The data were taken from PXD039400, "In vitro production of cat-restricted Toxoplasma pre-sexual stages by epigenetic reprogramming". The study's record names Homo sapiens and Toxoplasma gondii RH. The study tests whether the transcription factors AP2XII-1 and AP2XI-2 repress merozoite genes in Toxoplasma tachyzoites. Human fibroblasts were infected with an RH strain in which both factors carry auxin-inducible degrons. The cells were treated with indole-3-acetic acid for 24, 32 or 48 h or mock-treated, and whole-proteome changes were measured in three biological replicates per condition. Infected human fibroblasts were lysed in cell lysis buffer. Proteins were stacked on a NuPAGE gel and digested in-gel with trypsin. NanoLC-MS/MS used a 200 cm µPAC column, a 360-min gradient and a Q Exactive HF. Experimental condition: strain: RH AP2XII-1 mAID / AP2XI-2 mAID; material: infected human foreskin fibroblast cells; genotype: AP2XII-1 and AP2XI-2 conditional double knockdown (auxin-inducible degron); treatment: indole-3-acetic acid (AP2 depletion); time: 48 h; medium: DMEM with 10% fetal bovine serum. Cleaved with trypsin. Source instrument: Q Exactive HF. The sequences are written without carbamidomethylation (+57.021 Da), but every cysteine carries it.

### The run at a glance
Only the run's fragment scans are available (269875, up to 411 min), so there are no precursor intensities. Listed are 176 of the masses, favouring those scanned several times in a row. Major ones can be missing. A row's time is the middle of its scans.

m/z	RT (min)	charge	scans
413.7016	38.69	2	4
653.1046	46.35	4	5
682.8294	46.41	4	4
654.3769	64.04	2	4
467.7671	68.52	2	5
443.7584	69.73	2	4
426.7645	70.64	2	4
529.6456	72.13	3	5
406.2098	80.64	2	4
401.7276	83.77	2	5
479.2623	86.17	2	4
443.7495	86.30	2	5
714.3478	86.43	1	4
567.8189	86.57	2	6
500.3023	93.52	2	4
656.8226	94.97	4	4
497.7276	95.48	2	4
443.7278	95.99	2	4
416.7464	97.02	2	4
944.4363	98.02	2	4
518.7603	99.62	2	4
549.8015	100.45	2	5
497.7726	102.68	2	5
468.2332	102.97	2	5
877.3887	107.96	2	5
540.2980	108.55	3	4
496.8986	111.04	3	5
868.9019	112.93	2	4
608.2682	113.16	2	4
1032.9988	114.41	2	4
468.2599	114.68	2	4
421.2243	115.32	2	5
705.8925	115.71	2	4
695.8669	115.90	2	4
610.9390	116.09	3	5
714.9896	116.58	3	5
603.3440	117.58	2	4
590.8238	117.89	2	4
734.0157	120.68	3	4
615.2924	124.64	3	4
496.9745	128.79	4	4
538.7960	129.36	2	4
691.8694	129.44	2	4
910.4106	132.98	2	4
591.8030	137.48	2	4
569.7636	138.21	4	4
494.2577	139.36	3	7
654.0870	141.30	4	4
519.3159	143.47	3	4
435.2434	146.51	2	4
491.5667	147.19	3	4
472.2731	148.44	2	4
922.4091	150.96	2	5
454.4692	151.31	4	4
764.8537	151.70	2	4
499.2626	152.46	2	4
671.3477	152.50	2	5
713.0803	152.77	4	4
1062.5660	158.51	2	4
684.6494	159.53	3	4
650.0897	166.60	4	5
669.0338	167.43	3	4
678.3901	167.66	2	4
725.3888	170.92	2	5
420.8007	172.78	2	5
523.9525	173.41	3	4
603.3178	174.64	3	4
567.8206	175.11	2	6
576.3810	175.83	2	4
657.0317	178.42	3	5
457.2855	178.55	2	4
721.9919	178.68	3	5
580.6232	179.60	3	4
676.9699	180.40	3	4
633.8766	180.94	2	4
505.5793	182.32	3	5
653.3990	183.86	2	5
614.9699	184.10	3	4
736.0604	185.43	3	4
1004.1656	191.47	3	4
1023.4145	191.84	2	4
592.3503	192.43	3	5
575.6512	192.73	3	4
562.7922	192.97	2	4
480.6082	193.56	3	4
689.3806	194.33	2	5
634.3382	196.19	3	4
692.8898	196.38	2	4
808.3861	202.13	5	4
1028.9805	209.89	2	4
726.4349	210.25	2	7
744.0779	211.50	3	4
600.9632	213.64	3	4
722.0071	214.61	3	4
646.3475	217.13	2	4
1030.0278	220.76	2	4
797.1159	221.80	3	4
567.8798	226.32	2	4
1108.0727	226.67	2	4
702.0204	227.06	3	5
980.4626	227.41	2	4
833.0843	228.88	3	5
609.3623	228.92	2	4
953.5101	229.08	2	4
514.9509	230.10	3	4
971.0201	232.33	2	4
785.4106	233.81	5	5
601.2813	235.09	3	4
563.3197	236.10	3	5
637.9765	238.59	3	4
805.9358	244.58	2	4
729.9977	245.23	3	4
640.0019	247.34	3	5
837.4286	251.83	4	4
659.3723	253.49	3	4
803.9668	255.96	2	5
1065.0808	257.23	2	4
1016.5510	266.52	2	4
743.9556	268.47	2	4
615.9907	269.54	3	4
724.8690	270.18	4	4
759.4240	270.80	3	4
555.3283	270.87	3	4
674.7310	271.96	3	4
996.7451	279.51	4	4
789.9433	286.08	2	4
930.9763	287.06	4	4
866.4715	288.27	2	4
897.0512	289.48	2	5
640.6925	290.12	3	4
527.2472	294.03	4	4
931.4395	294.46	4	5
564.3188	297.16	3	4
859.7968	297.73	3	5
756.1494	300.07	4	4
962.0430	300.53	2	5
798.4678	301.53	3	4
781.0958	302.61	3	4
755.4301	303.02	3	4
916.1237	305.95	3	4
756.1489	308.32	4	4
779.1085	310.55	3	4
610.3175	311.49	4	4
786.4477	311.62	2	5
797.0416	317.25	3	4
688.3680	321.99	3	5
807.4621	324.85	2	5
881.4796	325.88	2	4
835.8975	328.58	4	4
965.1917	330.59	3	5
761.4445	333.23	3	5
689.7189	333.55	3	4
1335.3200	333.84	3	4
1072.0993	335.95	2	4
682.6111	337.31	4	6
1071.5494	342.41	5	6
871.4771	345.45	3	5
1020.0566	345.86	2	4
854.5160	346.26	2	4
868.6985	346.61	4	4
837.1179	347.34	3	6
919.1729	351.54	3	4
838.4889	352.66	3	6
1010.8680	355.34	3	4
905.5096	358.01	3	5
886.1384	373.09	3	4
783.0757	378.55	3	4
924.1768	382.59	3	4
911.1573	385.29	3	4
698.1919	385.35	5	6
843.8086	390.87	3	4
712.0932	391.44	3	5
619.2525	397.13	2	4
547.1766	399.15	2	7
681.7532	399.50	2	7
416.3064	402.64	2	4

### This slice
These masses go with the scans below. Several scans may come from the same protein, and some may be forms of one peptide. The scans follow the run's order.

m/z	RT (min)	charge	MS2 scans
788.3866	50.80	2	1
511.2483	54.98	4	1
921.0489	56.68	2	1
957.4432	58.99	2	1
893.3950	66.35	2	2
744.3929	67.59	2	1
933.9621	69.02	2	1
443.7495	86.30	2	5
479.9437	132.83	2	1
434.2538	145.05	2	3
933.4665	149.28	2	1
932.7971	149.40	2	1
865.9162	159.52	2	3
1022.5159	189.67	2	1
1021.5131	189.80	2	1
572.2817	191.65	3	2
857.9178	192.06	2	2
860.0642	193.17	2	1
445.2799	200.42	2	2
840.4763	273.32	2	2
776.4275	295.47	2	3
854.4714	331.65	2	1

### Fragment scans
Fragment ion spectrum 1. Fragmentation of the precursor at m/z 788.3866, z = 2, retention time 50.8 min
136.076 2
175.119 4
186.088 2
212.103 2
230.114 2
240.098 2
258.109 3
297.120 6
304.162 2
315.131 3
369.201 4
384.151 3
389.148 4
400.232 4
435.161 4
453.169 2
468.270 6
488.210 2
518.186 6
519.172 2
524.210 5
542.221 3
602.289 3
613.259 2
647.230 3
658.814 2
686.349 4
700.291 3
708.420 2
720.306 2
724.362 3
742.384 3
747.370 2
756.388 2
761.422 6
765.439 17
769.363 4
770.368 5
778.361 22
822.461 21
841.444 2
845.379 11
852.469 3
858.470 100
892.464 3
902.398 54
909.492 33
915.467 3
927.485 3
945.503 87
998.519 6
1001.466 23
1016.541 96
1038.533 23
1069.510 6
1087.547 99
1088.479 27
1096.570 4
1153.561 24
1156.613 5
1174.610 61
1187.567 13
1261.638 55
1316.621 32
Marked peaks: 175.119 is y1; 304.162 is y2; 761.422 is y7; 858.470 is y8; 945.503 is y9; 1016.541 is y10; 1174.610 is y12; 1261.638 is y13; 315.131 is b3; 841.444 is y8-17; 927.485 is y9-18; 686.349 is y14-18^2; 297.120 is b3-18; 384.151 is b4-18; 542.221 is b6-18; 613.259 is b7-18; 700.291 is b8-18; 186.088 is internal GQ; 212.103 is internal SAA-18; 230.114 is internal SAA
Peptide: EGQSSAASPSSAIVER
Reliability: 99%
Source protein: Copper transport protein (BN1205_072010, B9QAP7, Toxoplasma gondii)
Looks chimeric with: MAADVSVGGGESDQPR (2+), giving 389.148 is b4; 400.232 is y3; 602.289 is y5; 845.379 is b10; 902.398 is y9; 1001.466 is y10; 1187.567 is y12

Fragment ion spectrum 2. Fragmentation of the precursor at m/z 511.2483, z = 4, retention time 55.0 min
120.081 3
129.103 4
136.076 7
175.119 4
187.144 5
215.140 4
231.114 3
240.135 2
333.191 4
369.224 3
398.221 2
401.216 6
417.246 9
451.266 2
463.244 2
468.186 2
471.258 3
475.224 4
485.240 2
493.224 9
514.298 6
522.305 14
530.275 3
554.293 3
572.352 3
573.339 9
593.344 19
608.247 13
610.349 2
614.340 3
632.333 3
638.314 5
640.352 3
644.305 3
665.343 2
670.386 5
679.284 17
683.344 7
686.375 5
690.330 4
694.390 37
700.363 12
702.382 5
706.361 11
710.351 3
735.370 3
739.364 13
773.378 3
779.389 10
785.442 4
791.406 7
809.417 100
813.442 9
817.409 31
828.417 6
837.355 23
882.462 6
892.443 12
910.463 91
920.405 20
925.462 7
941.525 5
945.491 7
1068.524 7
Marked peaks: 333.191 is y2; 493.224 is y3; 608.247 is y4; 679.284 is y5; 837.355 is y7; 129.103 is b2^2; 700.363 is b6; 813.442 is b7; 471.258 is b8^2; 920.405 is y8-18; 554.293 is b5-17; 683.344 is b6-17; 398.221 is b7-18^2; 136.076 is imm. Y
Peptide: KKGEQEIQYTGTADCWK
Reliability: 99%
Source protein: ADP/ATP translocase (BN1205_001930, B9PRA8, Toxoplasma gondii)

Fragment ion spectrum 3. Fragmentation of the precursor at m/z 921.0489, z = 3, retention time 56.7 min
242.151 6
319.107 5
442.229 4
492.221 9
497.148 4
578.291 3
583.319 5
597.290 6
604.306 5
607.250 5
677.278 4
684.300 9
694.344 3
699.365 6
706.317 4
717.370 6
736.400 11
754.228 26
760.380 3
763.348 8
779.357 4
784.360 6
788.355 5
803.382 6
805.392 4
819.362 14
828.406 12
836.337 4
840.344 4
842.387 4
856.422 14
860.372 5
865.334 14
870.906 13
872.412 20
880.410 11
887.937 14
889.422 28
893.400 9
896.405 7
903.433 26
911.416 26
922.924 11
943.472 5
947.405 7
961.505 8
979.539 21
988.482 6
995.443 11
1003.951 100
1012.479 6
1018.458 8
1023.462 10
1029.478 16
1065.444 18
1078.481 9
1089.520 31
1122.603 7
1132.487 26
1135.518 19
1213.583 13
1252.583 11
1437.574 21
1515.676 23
Marked peaks: 497.148 is y4; 754.228 is y6; 242.151 is b2; 442.229 is b4; 699.365 is b6; 828.406 is b7; 1029.478 is b9; 1515.676 is b13; 1003.951 is b17^2; 1132.487 is b19^2; 319.107 is y3-18; 995.443 is b17-17^2; 492.221 is internal DYRG
Peptide: IQAEKEENSLEEDYRGDPCCCGT as its M+1 isotope
Reliability: 90%
Source protein: Copper transport protein (BN1205_072010, B9QAP7, Toxoplasma gondii)

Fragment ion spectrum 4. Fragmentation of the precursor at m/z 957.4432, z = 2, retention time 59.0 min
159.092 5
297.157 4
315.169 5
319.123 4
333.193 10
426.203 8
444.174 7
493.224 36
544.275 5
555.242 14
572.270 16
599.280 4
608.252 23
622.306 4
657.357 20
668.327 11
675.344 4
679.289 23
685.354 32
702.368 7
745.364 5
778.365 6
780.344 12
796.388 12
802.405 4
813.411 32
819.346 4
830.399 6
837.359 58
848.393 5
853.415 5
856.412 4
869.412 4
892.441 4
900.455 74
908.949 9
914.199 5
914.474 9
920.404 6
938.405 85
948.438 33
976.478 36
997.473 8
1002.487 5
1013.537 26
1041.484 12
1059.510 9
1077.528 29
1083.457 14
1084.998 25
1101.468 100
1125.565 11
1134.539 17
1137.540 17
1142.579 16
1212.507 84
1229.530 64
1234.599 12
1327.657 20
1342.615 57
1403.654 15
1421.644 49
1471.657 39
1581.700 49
Compared with scan 2, this peptide measures about 128.09 Da lighter. The peaks in common include that scan's y2, y3, y4, y5 and y7. Shifted by that mass: scan 2's b6 to 572.270 (b5 here), b7 to 685.354 (b6 here).
Marked peaks: 333.193 is y2; 493.224 is y3; 608.252 is y4; 679.289 is y5; 780.344 is y6; 837.359 is y7; 938.405 is y8; 1101.468 is y9; 1229.530 is y10; 1342.615 is y11; 1471.657 is y12; 315.169 is b3; 572.270 is b5; 685.354 is b6; 813.411 is b7; 976.478 is b8; 1077.528 is b9; 1134.539 is b10; 1581.700 is b14; 819.346 is y7-18; 920.404 is y8-18; 1083.457 is y9-18; 1212.507 is y10-17; 297.157 is b3-18; 426.203 is b4-17; 555.242 is b5-17; 668.327 is b6-17; 796.388 is b7-17; 1059.510 is b9-18; 1403.654 is b13-18; 544.275 is a5; 657.357 is a6; 948.438 is prec-18^2; 444.174 is internal GEQE; 159.092 is imm. W
Peptide: KGEQEIQYTGTADCWK
Reliability: 99%
Source protein: ADP/ATP translocase (BN1205_001930, B9PRA8, Toxoplasma gondii)
Looks chimeric with: SLEEEGQELPQSADVQR (2+), giving 675.344 is y6; 900.455 is y8; 1013.537 is y9; 1142.579 is y10; 1327.657 is y12

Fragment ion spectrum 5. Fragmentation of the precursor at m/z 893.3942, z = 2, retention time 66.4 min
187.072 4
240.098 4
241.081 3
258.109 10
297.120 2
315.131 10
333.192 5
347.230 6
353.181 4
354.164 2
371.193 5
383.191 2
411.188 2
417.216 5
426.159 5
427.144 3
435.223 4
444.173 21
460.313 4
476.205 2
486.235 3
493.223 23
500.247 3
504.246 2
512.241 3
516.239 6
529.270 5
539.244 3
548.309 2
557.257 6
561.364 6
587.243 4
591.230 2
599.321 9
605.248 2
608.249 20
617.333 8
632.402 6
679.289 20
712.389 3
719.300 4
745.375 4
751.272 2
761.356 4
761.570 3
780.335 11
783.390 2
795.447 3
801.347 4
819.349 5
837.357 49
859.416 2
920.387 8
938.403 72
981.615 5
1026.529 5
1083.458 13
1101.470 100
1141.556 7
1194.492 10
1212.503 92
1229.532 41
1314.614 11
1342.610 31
Against scan 4, this peptide measures about 128.10 Da lighter. The peaks in common include scan 4's y4, y5, y6, y7, y8, y9, y10 and y11. Moved by the same mass: that scan's b3 to 187.072 (b2 here), b5 to 444.173 (b4 here), b6 to 557.257 (b5 here).
Marked peaks: 333.192 is y2; 493.223 is y3; 608.249 is y4; 679.289 is y5; 780.335 is y6; 837.357 is y7; 938.403 is y8; 1101.470 is y9; 1229.532 is y10; 1342.610 is y11; 187.072 is b2; 315.131 is b3; 444.173 is b4; 557.257 is b5; 819.349 is y7-18; 920.387 is y8-18; 1083.458 is y9-18; 1212.503 is y10-17; 297.120 is b3-18; 426.159 is b4-18; 427.144 is b4-17; 539.244 is b5-18; 240.098 is internal EQ-18; 258.109 is internal EQ; 353.181 is internal QEI-18; 371.193 is internal QEI
Peptide: GEQEIQYTGTADCWK
Reliability: 99%
Source protein: ADP/ATP translocase (BN1205_001930, B9PRA8, Toxoplasma gondii)

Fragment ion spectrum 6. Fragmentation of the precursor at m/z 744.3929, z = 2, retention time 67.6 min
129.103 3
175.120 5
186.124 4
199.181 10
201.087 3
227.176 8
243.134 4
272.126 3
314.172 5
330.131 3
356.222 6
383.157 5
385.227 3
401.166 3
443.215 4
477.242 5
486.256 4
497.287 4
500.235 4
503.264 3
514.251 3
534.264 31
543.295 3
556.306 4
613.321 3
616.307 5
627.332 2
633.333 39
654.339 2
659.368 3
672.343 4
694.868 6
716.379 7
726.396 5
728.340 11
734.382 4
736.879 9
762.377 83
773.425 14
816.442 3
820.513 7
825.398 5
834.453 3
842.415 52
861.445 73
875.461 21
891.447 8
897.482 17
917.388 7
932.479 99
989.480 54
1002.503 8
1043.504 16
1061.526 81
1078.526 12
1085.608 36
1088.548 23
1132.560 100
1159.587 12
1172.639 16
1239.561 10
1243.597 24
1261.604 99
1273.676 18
Marked peaks: 175.120 is y1; 477.242 is y4; 534.264 is y5; 633.333 is y6; 762.377 is y7; 861.445 is y8; 932.479 is y9; 1061.526 is y10; 1132.560 is y11; 1261.604 is y12; 227.176 is b2; 356.222 is b3; 627.332 is b6; 616.307 is y6-17; 1043.504 is y10-18; 1243.597 is y12-18; 199.181 is a2; 201.087 is internal EA; 243.134 is internal LE; 272.126 is internal AEA; 314.172 is internal LEA; 330.131 is internal EAE; 401.166 is internal EAEA; 443.215 is internal LEAE
Peptide: LLEAEAVEVGSTNR
Reliability: 99%
Source protein: ethanolamine kinase (BN1205_108010, B6KRE3, Toxoplasma gondii)

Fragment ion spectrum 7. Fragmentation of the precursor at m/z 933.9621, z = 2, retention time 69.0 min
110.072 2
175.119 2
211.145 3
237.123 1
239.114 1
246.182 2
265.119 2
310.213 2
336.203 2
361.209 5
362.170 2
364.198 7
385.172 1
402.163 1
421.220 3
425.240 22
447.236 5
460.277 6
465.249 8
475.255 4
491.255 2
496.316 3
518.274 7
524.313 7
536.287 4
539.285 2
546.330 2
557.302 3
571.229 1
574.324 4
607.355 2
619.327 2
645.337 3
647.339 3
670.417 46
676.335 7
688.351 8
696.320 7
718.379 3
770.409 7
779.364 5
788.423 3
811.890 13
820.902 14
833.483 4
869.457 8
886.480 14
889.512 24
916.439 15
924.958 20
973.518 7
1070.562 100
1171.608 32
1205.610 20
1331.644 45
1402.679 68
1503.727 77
Marked peaks: 175.119 is y1; 491.255 is y5; 619.327 is y7; 676.335 is y8; 886.480 is y10; 973.518 is y11; 1070.562 is y12; 1171.608 is y13; 1331.644 is y14; 1402.679 is y15; 1503.727 is y16; 820.902 is y17^2; 364.198 is b3; 465.249 is b4; 536.287 is b5; 696.320 is b6; 869.457 is y10-17; 811.890 is y17-18^2; 447.236 is b4-18; 518.274 is b5-18; 779.364 is b7-18; 336.203 is a3; 924.958 is prec-18^2; 211.145 is internal PL; 239.114 is internal HT; 110.072 is imm. H
Peptide: (ac)-ALHTACTPSPLGGAASASR
Reliability: 99%
Source protein: ethanolamine kinase (BN1205_108010, B6KRE3, Toxoplasma gondii)

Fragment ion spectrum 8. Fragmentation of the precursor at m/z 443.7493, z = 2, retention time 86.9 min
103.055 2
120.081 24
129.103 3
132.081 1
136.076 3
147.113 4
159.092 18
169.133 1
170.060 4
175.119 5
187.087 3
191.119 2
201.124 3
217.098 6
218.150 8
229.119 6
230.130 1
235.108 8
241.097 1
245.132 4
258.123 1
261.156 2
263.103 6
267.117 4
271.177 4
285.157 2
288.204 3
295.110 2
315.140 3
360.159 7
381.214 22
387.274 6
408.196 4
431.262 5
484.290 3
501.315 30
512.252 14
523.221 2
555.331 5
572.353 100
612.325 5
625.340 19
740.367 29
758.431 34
Marked peaks: 175.119 is y1; 288.204 is y2; 387.274 is y3; 501.315 is y4; 572.353 is y5; 758.431 is y6; 271.177 is y2-17; 484.290 is y4-17; 555.331 is y5-17; 230.130 is internal AW-28; 258.123 is internal AW; 285.157 is internal ANV; 159.092 is imm. W
Peptide: GAWANVLR
Reliability: 99%
Source protein: ADP/ATP translocase (BN1205_001930, B9PRA8, Toxoplasma gondii)

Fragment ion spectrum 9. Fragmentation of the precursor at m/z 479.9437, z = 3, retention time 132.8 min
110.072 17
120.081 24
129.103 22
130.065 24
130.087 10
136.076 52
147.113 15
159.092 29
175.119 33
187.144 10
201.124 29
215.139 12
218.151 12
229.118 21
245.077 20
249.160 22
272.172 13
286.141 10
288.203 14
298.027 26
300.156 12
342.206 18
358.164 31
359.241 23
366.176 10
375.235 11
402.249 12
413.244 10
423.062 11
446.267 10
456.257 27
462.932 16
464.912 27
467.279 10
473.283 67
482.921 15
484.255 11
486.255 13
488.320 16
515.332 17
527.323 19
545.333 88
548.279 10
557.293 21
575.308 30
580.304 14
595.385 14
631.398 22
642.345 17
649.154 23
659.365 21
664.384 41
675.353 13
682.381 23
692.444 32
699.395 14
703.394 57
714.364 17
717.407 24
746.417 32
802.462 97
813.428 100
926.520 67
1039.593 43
Marked peaks: 147.113 is y1; 545.333 is y5; 682.381 is y6; 813.428 is y7; 926.520 is y8; 1039.593 is y9; 286.141 is b3; 129.103 is y1-18; 130.087 is y1-17; 527.323 is y5-18; 664.384 is y6-18; 300.156 is internal ADI; 342.206 is internal DIL; 110.072 is imm. H
Peptide: VADILLMHPTISK
Reliability: 99%
Source protein: FHA domain-containing protein (BN1205_047630, B9QG19, Toxoplasma gondii)

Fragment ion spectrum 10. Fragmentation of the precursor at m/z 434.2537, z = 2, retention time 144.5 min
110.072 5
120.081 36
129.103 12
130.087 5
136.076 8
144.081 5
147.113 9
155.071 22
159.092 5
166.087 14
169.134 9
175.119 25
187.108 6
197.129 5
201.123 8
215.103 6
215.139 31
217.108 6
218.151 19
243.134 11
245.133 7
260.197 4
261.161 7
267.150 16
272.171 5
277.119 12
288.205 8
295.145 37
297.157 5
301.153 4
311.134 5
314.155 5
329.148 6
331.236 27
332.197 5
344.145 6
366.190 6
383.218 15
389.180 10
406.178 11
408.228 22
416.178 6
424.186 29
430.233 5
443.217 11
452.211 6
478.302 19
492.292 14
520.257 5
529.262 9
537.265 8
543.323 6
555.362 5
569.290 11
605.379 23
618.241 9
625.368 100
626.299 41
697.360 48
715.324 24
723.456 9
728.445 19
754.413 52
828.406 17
Marked peaks: 147.113 is y1; 218.151 is y2; 331.236 is y3; 478.302 is y4; 625.368 is y5; 754.413 is y6; 243.134 is b2; 537.265 is b4; 129.103 is y1-18; 130.087 is y1-17; 201.123 is y2-17; 215.139 is a2; 332.197 is internal FLA; 406.178 is internal EFF-18; 408.228 is internal FFL; 424.186 is internal EFF; 120.081 is imm. F
Peptide: LEFFLAK
Reliability: 99%
Source protein: Copper transport protein (BN1205_072010, B9QAP7, Toxoplasma gondii)

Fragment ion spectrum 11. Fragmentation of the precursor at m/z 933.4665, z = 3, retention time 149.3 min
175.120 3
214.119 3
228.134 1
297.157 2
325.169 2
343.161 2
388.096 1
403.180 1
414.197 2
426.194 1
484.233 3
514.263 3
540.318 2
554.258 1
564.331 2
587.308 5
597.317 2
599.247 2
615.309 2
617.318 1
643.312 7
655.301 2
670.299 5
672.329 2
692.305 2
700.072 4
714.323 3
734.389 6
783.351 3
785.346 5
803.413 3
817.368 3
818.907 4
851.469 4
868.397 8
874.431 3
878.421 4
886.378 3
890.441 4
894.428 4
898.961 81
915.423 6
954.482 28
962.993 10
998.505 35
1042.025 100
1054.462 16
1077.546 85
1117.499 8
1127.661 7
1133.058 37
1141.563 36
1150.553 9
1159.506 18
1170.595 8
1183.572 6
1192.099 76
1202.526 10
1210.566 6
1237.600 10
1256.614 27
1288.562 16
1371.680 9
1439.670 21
Marked peaks: 175.120 is y1; 1127.661 is y10; 564.331 is y10^2; 898.961 is y16^2; 962.993 is y17^2; 998.505 is y18^2; 1042.025 is y19^2; 1077.546 is y20^2; 1141.563 is y21^2; 1192.099 is y22^2; 1256.614 is y23^2; 214.119 is b3; 414.197 is b5; 643.312 is b7; 890.441 is y16-17^2; 954.482 is y17-17^2; 1133.058 is y21-17^2; 1183.572 is y22-17^2; 1150.553 is b13-18; 615.309 is a7; 297.157 is internal AQP; 343.161 is internal AAAE
Peptide: AAAAETQASAQPAQEEDLEAEVAALRR as its M+2 isotope
Reliability: 90%
Source protein: ethanolamine kinase (BN1205_108010, B6KRE3, Toxoplasma gondii)

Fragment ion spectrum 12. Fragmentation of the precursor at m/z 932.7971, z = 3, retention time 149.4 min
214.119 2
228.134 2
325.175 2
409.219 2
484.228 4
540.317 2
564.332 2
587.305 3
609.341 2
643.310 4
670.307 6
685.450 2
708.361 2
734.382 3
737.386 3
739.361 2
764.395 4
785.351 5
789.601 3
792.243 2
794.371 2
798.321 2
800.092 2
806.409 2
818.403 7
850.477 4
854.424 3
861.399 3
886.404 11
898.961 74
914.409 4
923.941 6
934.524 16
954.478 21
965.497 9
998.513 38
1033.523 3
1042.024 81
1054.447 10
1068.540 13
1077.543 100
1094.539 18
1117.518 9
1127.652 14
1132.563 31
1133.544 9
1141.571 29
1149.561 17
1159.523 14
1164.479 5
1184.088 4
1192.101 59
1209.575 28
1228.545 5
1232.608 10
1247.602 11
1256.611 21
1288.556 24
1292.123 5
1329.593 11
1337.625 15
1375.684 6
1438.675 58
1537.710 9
Marked peaks: 685.450 is y6; 1127.652 is y10; 564.332 is y10^2; 898.961 is y16^2; 998.513 is y18^2; 1042.024 is y19^2; 1077.543 is y20^2; 1141.571 is y21^2; 1192.101 is y22^2; 1256.611 is y23^2; 1292.123 is y24^2; 214.119 is b3; 643.310 is b7; 806.409 is y14-17^2; 954.478 is y17-17^2; 1033.523 is y19-17^2; 1068.540 is y20-18^2; 1132.563 is y21-18^2; 1247.602 is y23-18^2
Peptide: AAAAETQASAQPAQEEDLEAEVAALRR
Reliability: 90%
Source protein: ethanolamine kinase (BN1205_108010, B6KRE3, Toxoplasma gondii)

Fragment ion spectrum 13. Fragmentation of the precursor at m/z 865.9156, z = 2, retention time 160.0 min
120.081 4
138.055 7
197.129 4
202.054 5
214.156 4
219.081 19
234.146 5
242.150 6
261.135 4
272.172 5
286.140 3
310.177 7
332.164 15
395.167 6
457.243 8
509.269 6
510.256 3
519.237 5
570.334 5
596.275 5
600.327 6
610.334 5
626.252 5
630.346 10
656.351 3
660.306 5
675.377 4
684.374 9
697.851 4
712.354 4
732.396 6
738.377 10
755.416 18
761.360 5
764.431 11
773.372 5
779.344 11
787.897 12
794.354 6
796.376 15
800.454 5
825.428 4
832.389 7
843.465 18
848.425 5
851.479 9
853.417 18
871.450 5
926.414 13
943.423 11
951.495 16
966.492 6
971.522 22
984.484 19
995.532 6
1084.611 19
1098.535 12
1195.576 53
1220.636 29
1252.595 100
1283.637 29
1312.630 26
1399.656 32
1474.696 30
Marked peaks: 310.177 is y2; 457.243 is y3; 570.334 is y4; 684.374 is y5; 755.416 is y6; 984.484 is y8; 1098.535 is y9; 1195.576 is y10; 1252.595 is y11; 1399.656 is y12; 219.081 is b2; 332.164 is b3; 738.377 is y6-17; 853.417 is y7-17; 626.252 is internal PNNDAN; 120.081 is imm. F
Peptide: AM(ox)LFGPNNDANLFYK
Reliability: 99%
Source protein: ADP/ATP translocase (BN1205_001930, B9PRA8, Toxoplasma gondii)

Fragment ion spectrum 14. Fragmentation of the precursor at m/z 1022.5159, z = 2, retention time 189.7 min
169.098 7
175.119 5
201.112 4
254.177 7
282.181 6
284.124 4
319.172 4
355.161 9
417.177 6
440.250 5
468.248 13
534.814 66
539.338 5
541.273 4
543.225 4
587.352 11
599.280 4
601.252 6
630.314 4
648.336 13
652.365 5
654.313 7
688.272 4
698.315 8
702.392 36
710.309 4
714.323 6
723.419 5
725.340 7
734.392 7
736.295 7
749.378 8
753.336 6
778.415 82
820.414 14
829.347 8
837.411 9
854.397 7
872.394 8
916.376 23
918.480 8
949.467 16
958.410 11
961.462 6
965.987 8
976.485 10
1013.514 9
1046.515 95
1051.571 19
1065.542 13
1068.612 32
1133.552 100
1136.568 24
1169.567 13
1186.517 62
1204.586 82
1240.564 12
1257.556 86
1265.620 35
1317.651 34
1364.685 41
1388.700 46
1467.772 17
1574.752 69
Marked peaks: 648.336 is y5; 749.378 is y6; 820.414 is y7; 949.467 is y8; 1046.515 is y9; 1133.552 is y10; 1204.586 is y11; 1317.651 is y12; 1388.700 is y13; 1574.752 is y15; 284.124 is b3; 355.161 is b4; 468.248 is b5; 654.313 is b7; 725.340 is b8; 630.314 is y5-18; 440.250 is a5; 282.181 is internal PAI
Peptide: GEPAIGEALASPEATSDLWK as its M+2 isotope
Reliability: 99%
Source protein: ethanolamine kinase (BN1205_108010, B6KRE3, Toxoplasma gondii)

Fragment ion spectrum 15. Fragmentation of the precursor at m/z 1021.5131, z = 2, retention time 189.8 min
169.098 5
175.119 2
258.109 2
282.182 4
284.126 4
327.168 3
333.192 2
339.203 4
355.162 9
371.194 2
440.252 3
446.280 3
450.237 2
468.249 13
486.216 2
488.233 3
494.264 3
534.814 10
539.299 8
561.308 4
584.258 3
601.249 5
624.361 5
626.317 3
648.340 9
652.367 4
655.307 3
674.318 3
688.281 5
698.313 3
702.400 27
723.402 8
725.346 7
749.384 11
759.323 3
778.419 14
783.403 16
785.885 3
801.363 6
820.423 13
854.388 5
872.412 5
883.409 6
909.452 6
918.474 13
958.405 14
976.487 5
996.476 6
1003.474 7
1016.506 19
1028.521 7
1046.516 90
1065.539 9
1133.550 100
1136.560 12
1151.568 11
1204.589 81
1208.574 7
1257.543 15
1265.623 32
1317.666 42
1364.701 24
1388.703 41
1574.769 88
Marked peaks: 333.192 is y2; 446.280 is y3; 561.308 is y4; 648.340 is y5; 749.384 is y6; 820.423 is y7; 1046.516 is y9; 1133.550 is y10; 1204.589 is y11; 1317.666 is y12; 1388.703 is y13; 1574.769 is y15; 284.126 is b3; 355.162 is b4; 468.249 is b5; 725.346 is b8; 1028.521 is y9-18; 450.237 is b5-18; 327.168 is a4; 440.252 is a5; 169.098 is internal PA; 258.109 is internal GEA; 282.182 is internal PAI; 339.203 is internal PAIG; 371.194 is internal AIGE; 601.249 is internal PEATSD
Peptide: GEPAIGEALASPEATSDLWK
Reliability: 99%
Source protein: ethanolamine kinase (BN1205_108010, B6KRE3, Toxoplasma gondii)

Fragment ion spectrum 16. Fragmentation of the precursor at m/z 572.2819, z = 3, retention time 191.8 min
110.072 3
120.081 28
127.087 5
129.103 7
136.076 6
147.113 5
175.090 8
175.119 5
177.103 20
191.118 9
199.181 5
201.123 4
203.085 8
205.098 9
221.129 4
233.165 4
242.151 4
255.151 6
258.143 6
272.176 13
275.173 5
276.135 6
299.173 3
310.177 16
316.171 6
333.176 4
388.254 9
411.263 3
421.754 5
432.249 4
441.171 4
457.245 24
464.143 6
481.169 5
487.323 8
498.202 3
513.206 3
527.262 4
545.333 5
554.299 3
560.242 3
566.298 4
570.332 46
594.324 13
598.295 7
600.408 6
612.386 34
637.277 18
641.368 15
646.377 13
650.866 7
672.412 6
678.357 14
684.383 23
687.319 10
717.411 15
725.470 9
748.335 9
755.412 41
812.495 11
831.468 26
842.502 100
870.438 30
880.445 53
Compared with scan 13, the neutral mass is about 15.99 Da lighter. Recurring here: scan 13's y2, y3, y4 and y6. Shifted by that mass: that scan's b2 to 203.085, b3 to 316.171.
Marked peaks: 147.113 is y1; 310.177 is y2; 457.245 is y3; 570.332 is y4; 755.412 is y6; 870.438 is y7; 598.295 is y10^2; 203.085 is b2; 316.171 is b3; 129.103 is y1-18; 175.090 is a2; 299.173 is internal ANL; 120.081 is imm. F; 136.076 is imm. Y
Peptide: AMLFGPNNDANLFYK
Reliability: 99%
Source protein: ADP/ATP translocase (BN1205_001930, B9PRA8, Toxoplasma gondii)
Looks chimeric with: GFAFVTFDDHDSVDKIVIQK (4+), giving 205.098 is b2; 275.173 is y2; 276.135 is b3; 388.254 is y3; 487.323 is y4; 600.408 is y5

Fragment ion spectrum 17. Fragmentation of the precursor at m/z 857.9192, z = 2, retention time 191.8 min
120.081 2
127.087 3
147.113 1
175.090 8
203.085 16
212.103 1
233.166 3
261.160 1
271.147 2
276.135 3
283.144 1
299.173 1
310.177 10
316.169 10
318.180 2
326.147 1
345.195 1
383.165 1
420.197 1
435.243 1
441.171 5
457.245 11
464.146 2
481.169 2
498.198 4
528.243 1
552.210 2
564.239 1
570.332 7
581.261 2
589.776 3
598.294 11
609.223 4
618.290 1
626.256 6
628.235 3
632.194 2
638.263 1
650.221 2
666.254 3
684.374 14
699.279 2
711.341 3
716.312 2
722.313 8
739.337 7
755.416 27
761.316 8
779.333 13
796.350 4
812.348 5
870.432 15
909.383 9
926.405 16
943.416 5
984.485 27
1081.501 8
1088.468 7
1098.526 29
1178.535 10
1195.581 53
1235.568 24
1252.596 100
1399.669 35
Same neutral mass as scan 16, in a different charge state and at about the same time. The peaks in common include that scan's b3, y1, y2, y3, y4, y6, y7 and y10^2.
Marked peaks: 147.113 is y1; 310.177 is y2; 457.245 is y3; 570.332 is y4; 684.374 is y5; 755.416 is y6; 870.432 is y7; 984.485 is y8; 1098.526 is y9; 1195.581 is y10; 598.294 is y10^2; 1252.596 is y11; 1399.669 is y12; 203.085 is b2; 316.169 is b3; 1081.501 is y9-17; 589.776 is y10-17^2; 1235.568 is y11-17; 618.290 is y11-17^2; 175.090 is a2; 212.103 is internal PN; 233.166 is internal LF-28; 261.160 is internal LF; 299.173 is internal ANL; 318.180 is internal LFG; 326.147 is internal PNN; 441.171 is internal PNND; 626.256 is internal PNNDAN; 120.081 is imm. F
Peptide: AMLFGPNNDANLFYK
Reliability: 99%
Source protein: ADP/ATP translocase (BN1205_001930, B9PRA8, Toxoplasma gondii)

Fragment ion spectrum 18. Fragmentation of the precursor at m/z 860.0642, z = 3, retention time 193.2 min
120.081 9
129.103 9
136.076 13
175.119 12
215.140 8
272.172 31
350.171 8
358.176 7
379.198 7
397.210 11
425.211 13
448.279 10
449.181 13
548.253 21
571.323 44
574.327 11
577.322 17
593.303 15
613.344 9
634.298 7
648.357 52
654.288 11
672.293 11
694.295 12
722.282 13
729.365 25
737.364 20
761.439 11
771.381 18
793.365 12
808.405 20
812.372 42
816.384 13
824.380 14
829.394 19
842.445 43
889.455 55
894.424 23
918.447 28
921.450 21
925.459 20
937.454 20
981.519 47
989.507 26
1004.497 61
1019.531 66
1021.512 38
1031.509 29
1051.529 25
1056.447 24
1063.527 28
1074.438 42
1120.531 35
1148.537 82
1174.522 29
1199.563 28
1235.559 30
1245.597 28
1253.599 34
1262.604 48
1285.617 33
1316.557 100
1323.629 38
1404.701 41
Marked peaks: 448.279 is y4; 577.322 is y5; 648.357 is y6; 761.439 is y7; 1019.531 is y9; 1262.604 is y11; 1404.701 is y13; 1074.438 is b10; 129.103 is y1-18; 1245.597 is y11-17; 215.140 is a2
Peptide: ELNGGEEESEVAANEEELAETLSK as its M+1 isotope
Reliability: 85%
Other candidates: ELN(deam)GGEEESEVAANEEELAETLSK (5%)
The 1 Da shift has two readings: isotope or deamidation.
Source protein: ethanolamine kinase (BN1205_108010, B6KRE3, Toxoplasma gondii)

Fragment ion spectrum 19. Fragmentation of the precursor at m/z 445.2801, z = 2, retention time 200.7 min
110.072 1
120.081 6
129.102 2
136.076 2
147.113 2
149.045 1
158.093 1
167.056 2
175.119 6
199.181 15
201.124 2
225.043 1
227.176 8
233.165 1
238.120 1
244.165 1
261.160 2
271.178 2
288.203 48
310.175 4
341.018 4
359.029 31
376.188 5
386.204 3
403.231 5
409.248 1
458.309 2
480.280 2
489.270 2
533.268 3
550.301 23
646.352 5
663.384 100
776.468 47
Marked peaks: 175.119 is y1; 288.203 is y2; 403.231 is y3; 550.301 is y4; 663.384 is y5; 776.468 is y6; 227.176 is b2; 158.093 is y1-17; 271.178 is y2-17; 386.204 is y3-17; 533.268 is y4-17; 646.352 is y5-17; 199.181 is a2; 233.165 is internal LF-28; 261.160 is internal LF; 376.188 is internal LFD; 489.270 is internal LLFD; 120.081 is imm. F
Peptide: ILLFDLR
Reliability: 85%
Other candidates: LLLFDLR (15%)
These differ only by I and L, which have the same mass.
Source protein: ethanolamine kinase (BN1205_108010, B6KRE3, Toxoplasma gondii)

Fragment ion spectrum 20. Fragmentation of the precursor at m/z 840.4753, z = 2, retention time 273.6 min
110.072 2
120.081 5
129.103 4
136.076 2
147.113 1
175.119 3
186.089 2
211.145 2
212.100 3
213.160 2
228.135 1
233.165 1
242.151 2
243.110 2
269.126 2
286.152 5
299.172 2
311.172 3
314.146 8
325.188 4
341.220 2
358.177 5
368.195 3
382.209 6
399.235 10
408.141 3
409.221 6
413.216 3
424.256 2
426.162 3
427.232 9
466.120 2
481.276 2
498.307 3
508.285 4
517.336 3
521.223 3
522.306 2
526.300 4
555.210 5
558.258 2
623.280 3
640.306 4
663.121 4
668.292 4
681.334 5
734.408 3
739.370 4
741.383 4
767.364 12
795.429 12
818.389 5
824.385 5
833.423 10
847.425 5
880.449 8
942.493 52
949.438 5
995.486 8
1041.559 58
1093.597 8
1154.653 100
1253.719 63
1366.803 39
Marked peaks: 147.113 is y1; 517.336 is y4; 795.429 is y6; 942.493 is y7; 1041.559 is y8; 1154.653 is y9; 1253.719 is y10; 1366.803 is y11; 186.089 is b3; 243.110 is b4; 314.146 is b5; 427.232 is b6; 526.300 is b7; 129.103 is y1-18; 409.221 is b6-18; 508.285 is b7-18; 286.152 is a5; 399.235 is a6; 498.307 is a7; 213.160 is internal LV; 242.151 is internal GAL; 299.172 is internal GGAL; 341.220 is internal GALV; 408.141 is internal YDE; 521.223 is internal YDEL; 555.210 is internal FYDE; 120.081 is imm. F; 136.076 is imm. Y
Peptide: GAGGALVLVFYDELKK
Reliability: 99%
Source protein: ADP/ATP translocase (BN1205_001930, B9PRA8, Toxoplasma gondii)

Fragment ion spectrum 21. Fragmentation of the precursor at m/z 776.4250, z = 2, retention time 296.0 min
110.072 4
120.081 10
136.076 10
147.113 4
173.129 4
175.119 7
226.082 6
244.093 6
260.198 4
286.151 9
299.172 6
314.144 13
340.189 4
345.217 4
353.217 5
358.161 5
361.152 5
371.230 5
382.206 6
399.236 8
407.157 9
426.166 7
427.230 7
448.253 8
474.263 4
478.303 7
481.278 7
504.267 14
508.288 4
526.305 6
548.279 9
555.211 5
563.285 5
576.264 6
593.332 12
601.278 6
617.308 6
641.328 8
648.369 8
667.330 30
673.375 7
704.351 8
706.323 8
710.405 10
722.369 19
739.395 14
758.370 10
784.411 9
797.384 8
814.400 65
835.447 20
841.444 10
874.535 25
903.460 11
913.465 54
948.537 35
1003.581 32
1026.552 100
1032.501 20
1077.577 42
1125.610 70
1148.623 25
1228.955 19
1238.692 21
Relative to scan 20, this peptide measures about 128.10 Da lighter. The peaks in common include scan 20's b5, b6, b7 and y1. Shifted by that mass: that scan's y6 to 667.330 (y5 here), y7 to 814.400 (y6 here), y8 to 913.465 (y7 here), y9 to 1026.552 (y8 here), y10 to 1125.610 (y9 here).
Marked peaks: 147.113 is y1; 260.198 is y2; 504.267 is y4; 667.330 is y5; 814.400 is y6; 913.465 is y7; 1026.552 is y8; 1125.610 is y9; 1238.692 is y10; 314.144 is b5; 427.230 is b6; 526.305 is b7; 371.230 is y3-18; 739.395 is y14-17^2; 508.288 is b7-18; 286.151 is a5; 399.236 is a6; 299.172 is internal GGAL; 358.161 is internal DEL; 426.166 is internal FYD; 555.211 is internal FYDE; 120.081 is imm. F; 136.076 is imm. Y
Peptide: GAGGALVLVFYDELK
Reliability: 99%
Source protein: ADP/ATP translocase (BN1205_001930, B9PRA8, Toxoplasma gondii)

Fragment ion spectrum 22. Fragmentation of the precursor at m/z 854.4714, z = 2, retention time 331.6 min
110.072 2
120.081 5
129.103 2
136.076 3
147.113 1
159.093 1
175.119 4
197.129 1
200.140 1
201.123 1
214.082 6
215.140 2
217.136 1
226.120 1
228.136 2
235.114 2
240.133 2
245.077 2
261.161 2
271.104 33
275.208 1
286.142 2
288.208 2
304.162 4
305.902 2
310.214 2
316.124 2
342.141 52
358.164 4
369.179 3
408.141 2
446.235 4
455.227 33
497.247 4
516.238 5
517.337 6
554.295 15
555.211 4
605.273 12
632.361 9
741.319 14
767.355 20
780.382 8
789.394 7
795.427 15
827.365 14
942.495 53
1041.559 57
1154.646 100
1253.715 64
Relative to scan 20, this peptide measures about 27.99 Da heavier. Shared peaks include that scan's y1, y4, y6, y7, y8, y9 and y10. Shifted by that mass: that scan's b3 to 214.082, b4 to 271.104, b5 to 342.141, b6 to 455.227, b7 to 554.295.
Marked peaks: 147.113 is y1; 275.208 is y2; 517.337 is y4; 632.361 is y5; 795.427 is y6; 942.495 is y7; 1041.559 is y8; 1154.646 is y9; 1253.715 is y10; 214.082 is b3; 271.104 is b4; 342.141 is b5; 455.227 is b6; 554.295 is b7; 129.103 is y1-18; 245.077 is internal DE; 358.164 is internal DEL; 408.141 is internal YDE; 555.211 is internal FYDE; 120.081 is imm. F; 136.076 is imm. Y
Peptide: (fo)-GAGGALVLVFYDELKK
Reliability: 90%
Source protein: ADP/ATP translocase (BN1205_001930, B9PRA8, Toxoplasma gondii)

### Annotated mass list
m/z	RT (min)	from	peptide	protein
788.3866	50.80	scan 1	EGQSSAASPSSAIVER	Copper transport protein (B9QAP7)
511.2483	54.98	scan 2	KKGEQEIQYTGTADCWK	ADP/ATP translocase (B9PRA8)
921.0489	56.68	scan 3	IQAEKEENSLEEDYRGDPCCCGT as its M+1 isotope	Copper transport protein (B9QAP7)
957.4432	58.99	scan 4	KGEQEIQYTGTADCWK	ADP/ATP translocase (B9PRA8)
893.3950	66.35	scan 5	GEQEIQYTGTADCWK	ADP/ATP translocase (B9PRA8)
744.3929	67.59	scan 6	LLEAEAVEVGSTNR	ethanolamine kinase (B6KRE3)
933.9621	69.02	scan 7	(ac)-ALHTACTPSPLGGAASASR	ethanolamine kinase (B6KRE3)
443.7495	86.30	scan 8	GAWANVLR	ADP/ATP translocase (B9PRA8)
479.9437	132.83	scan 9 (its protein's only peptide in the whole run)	VADILLMHPTISK	FHA domain-containing protein (B9QG19) (rests on one peptide)
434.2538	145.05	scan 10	LEFFLAK	Copper transport protein (B9QAP7)
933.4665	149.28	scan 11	AAAAETQASAQPAQEEDLEAEVAALRR as its M+2 isotope	ethanolamine kinase (B6KRE3)
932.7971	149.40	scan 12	AAAAETQASAQPAQEEDLEAEVAALRR	ethanolamine kinase (B6KRE3)
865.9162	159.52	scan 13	AM(ox)LFGPNNDANLFYK	ADP/ATP translocase (B9PRA8)
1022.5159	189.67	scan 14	GEPAIGEALASPEATSDLWK as its M+2 isotope	ethanolamine kinase (B6KRE3)
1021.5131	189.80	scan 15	GEPAIGEALASPEATSDLWK	ethanolamine kinase (B6KRE3)
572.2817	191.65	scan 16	AMLFGPNNDANLFYK	ADP/ATP translocase (B9PRA8)
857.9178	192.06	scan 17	AMLFGPNNDANLFYK	ADP/ATP translocase (B9PRA8)
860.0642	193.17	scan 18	ELNGGEEESEVAANEEELAETLSK as its M+1 isotope	ethanolamine kinase (B6KRE3)
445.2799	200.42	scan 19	ILLFDLR	ethanolamine kinase (B6KRE3)
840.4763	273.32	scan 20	GAGGALVLVFYDELKK	ADP/ATP translocase (B9PRA8)
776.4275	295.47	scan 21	GAGGALVLVFYDELK	ADP/ATP translocase (B9PRA8)
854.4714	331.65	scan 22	(fo)-GAGGALVLVFYDELKK	ADP/ATP translocase (B9PRA8)

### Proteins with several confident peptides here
- Scans 1, 3 and 10: 3 peptides of Copper transport protein (BN1205_072010, B9QAP7, Toxoplasma gondii). These scans cover residues 255-261, 279-294 and 353-375 of its 375 residues.
- Scans 2, 4, 5, 8, 13, 16, 17, 20, 21 and 22: 7 peptides of ADP/ATP translocase (BN1205_001930, B9PRA8, Toxoplasma gondii). These scans cover residues 216-230, 262-278 and 292-315 of its 318 residues.
- Scans 6, 7, 11, 12, 14, 15, 18 and 19: 6 peptides of ethanolamine kinase (BN1205_108010, B6KRE3, Toxoplasma gondii). These scans cover residues 2-20, 132-155, 176-189, 298-317, 362-368 and 469-495 of its 547 residues.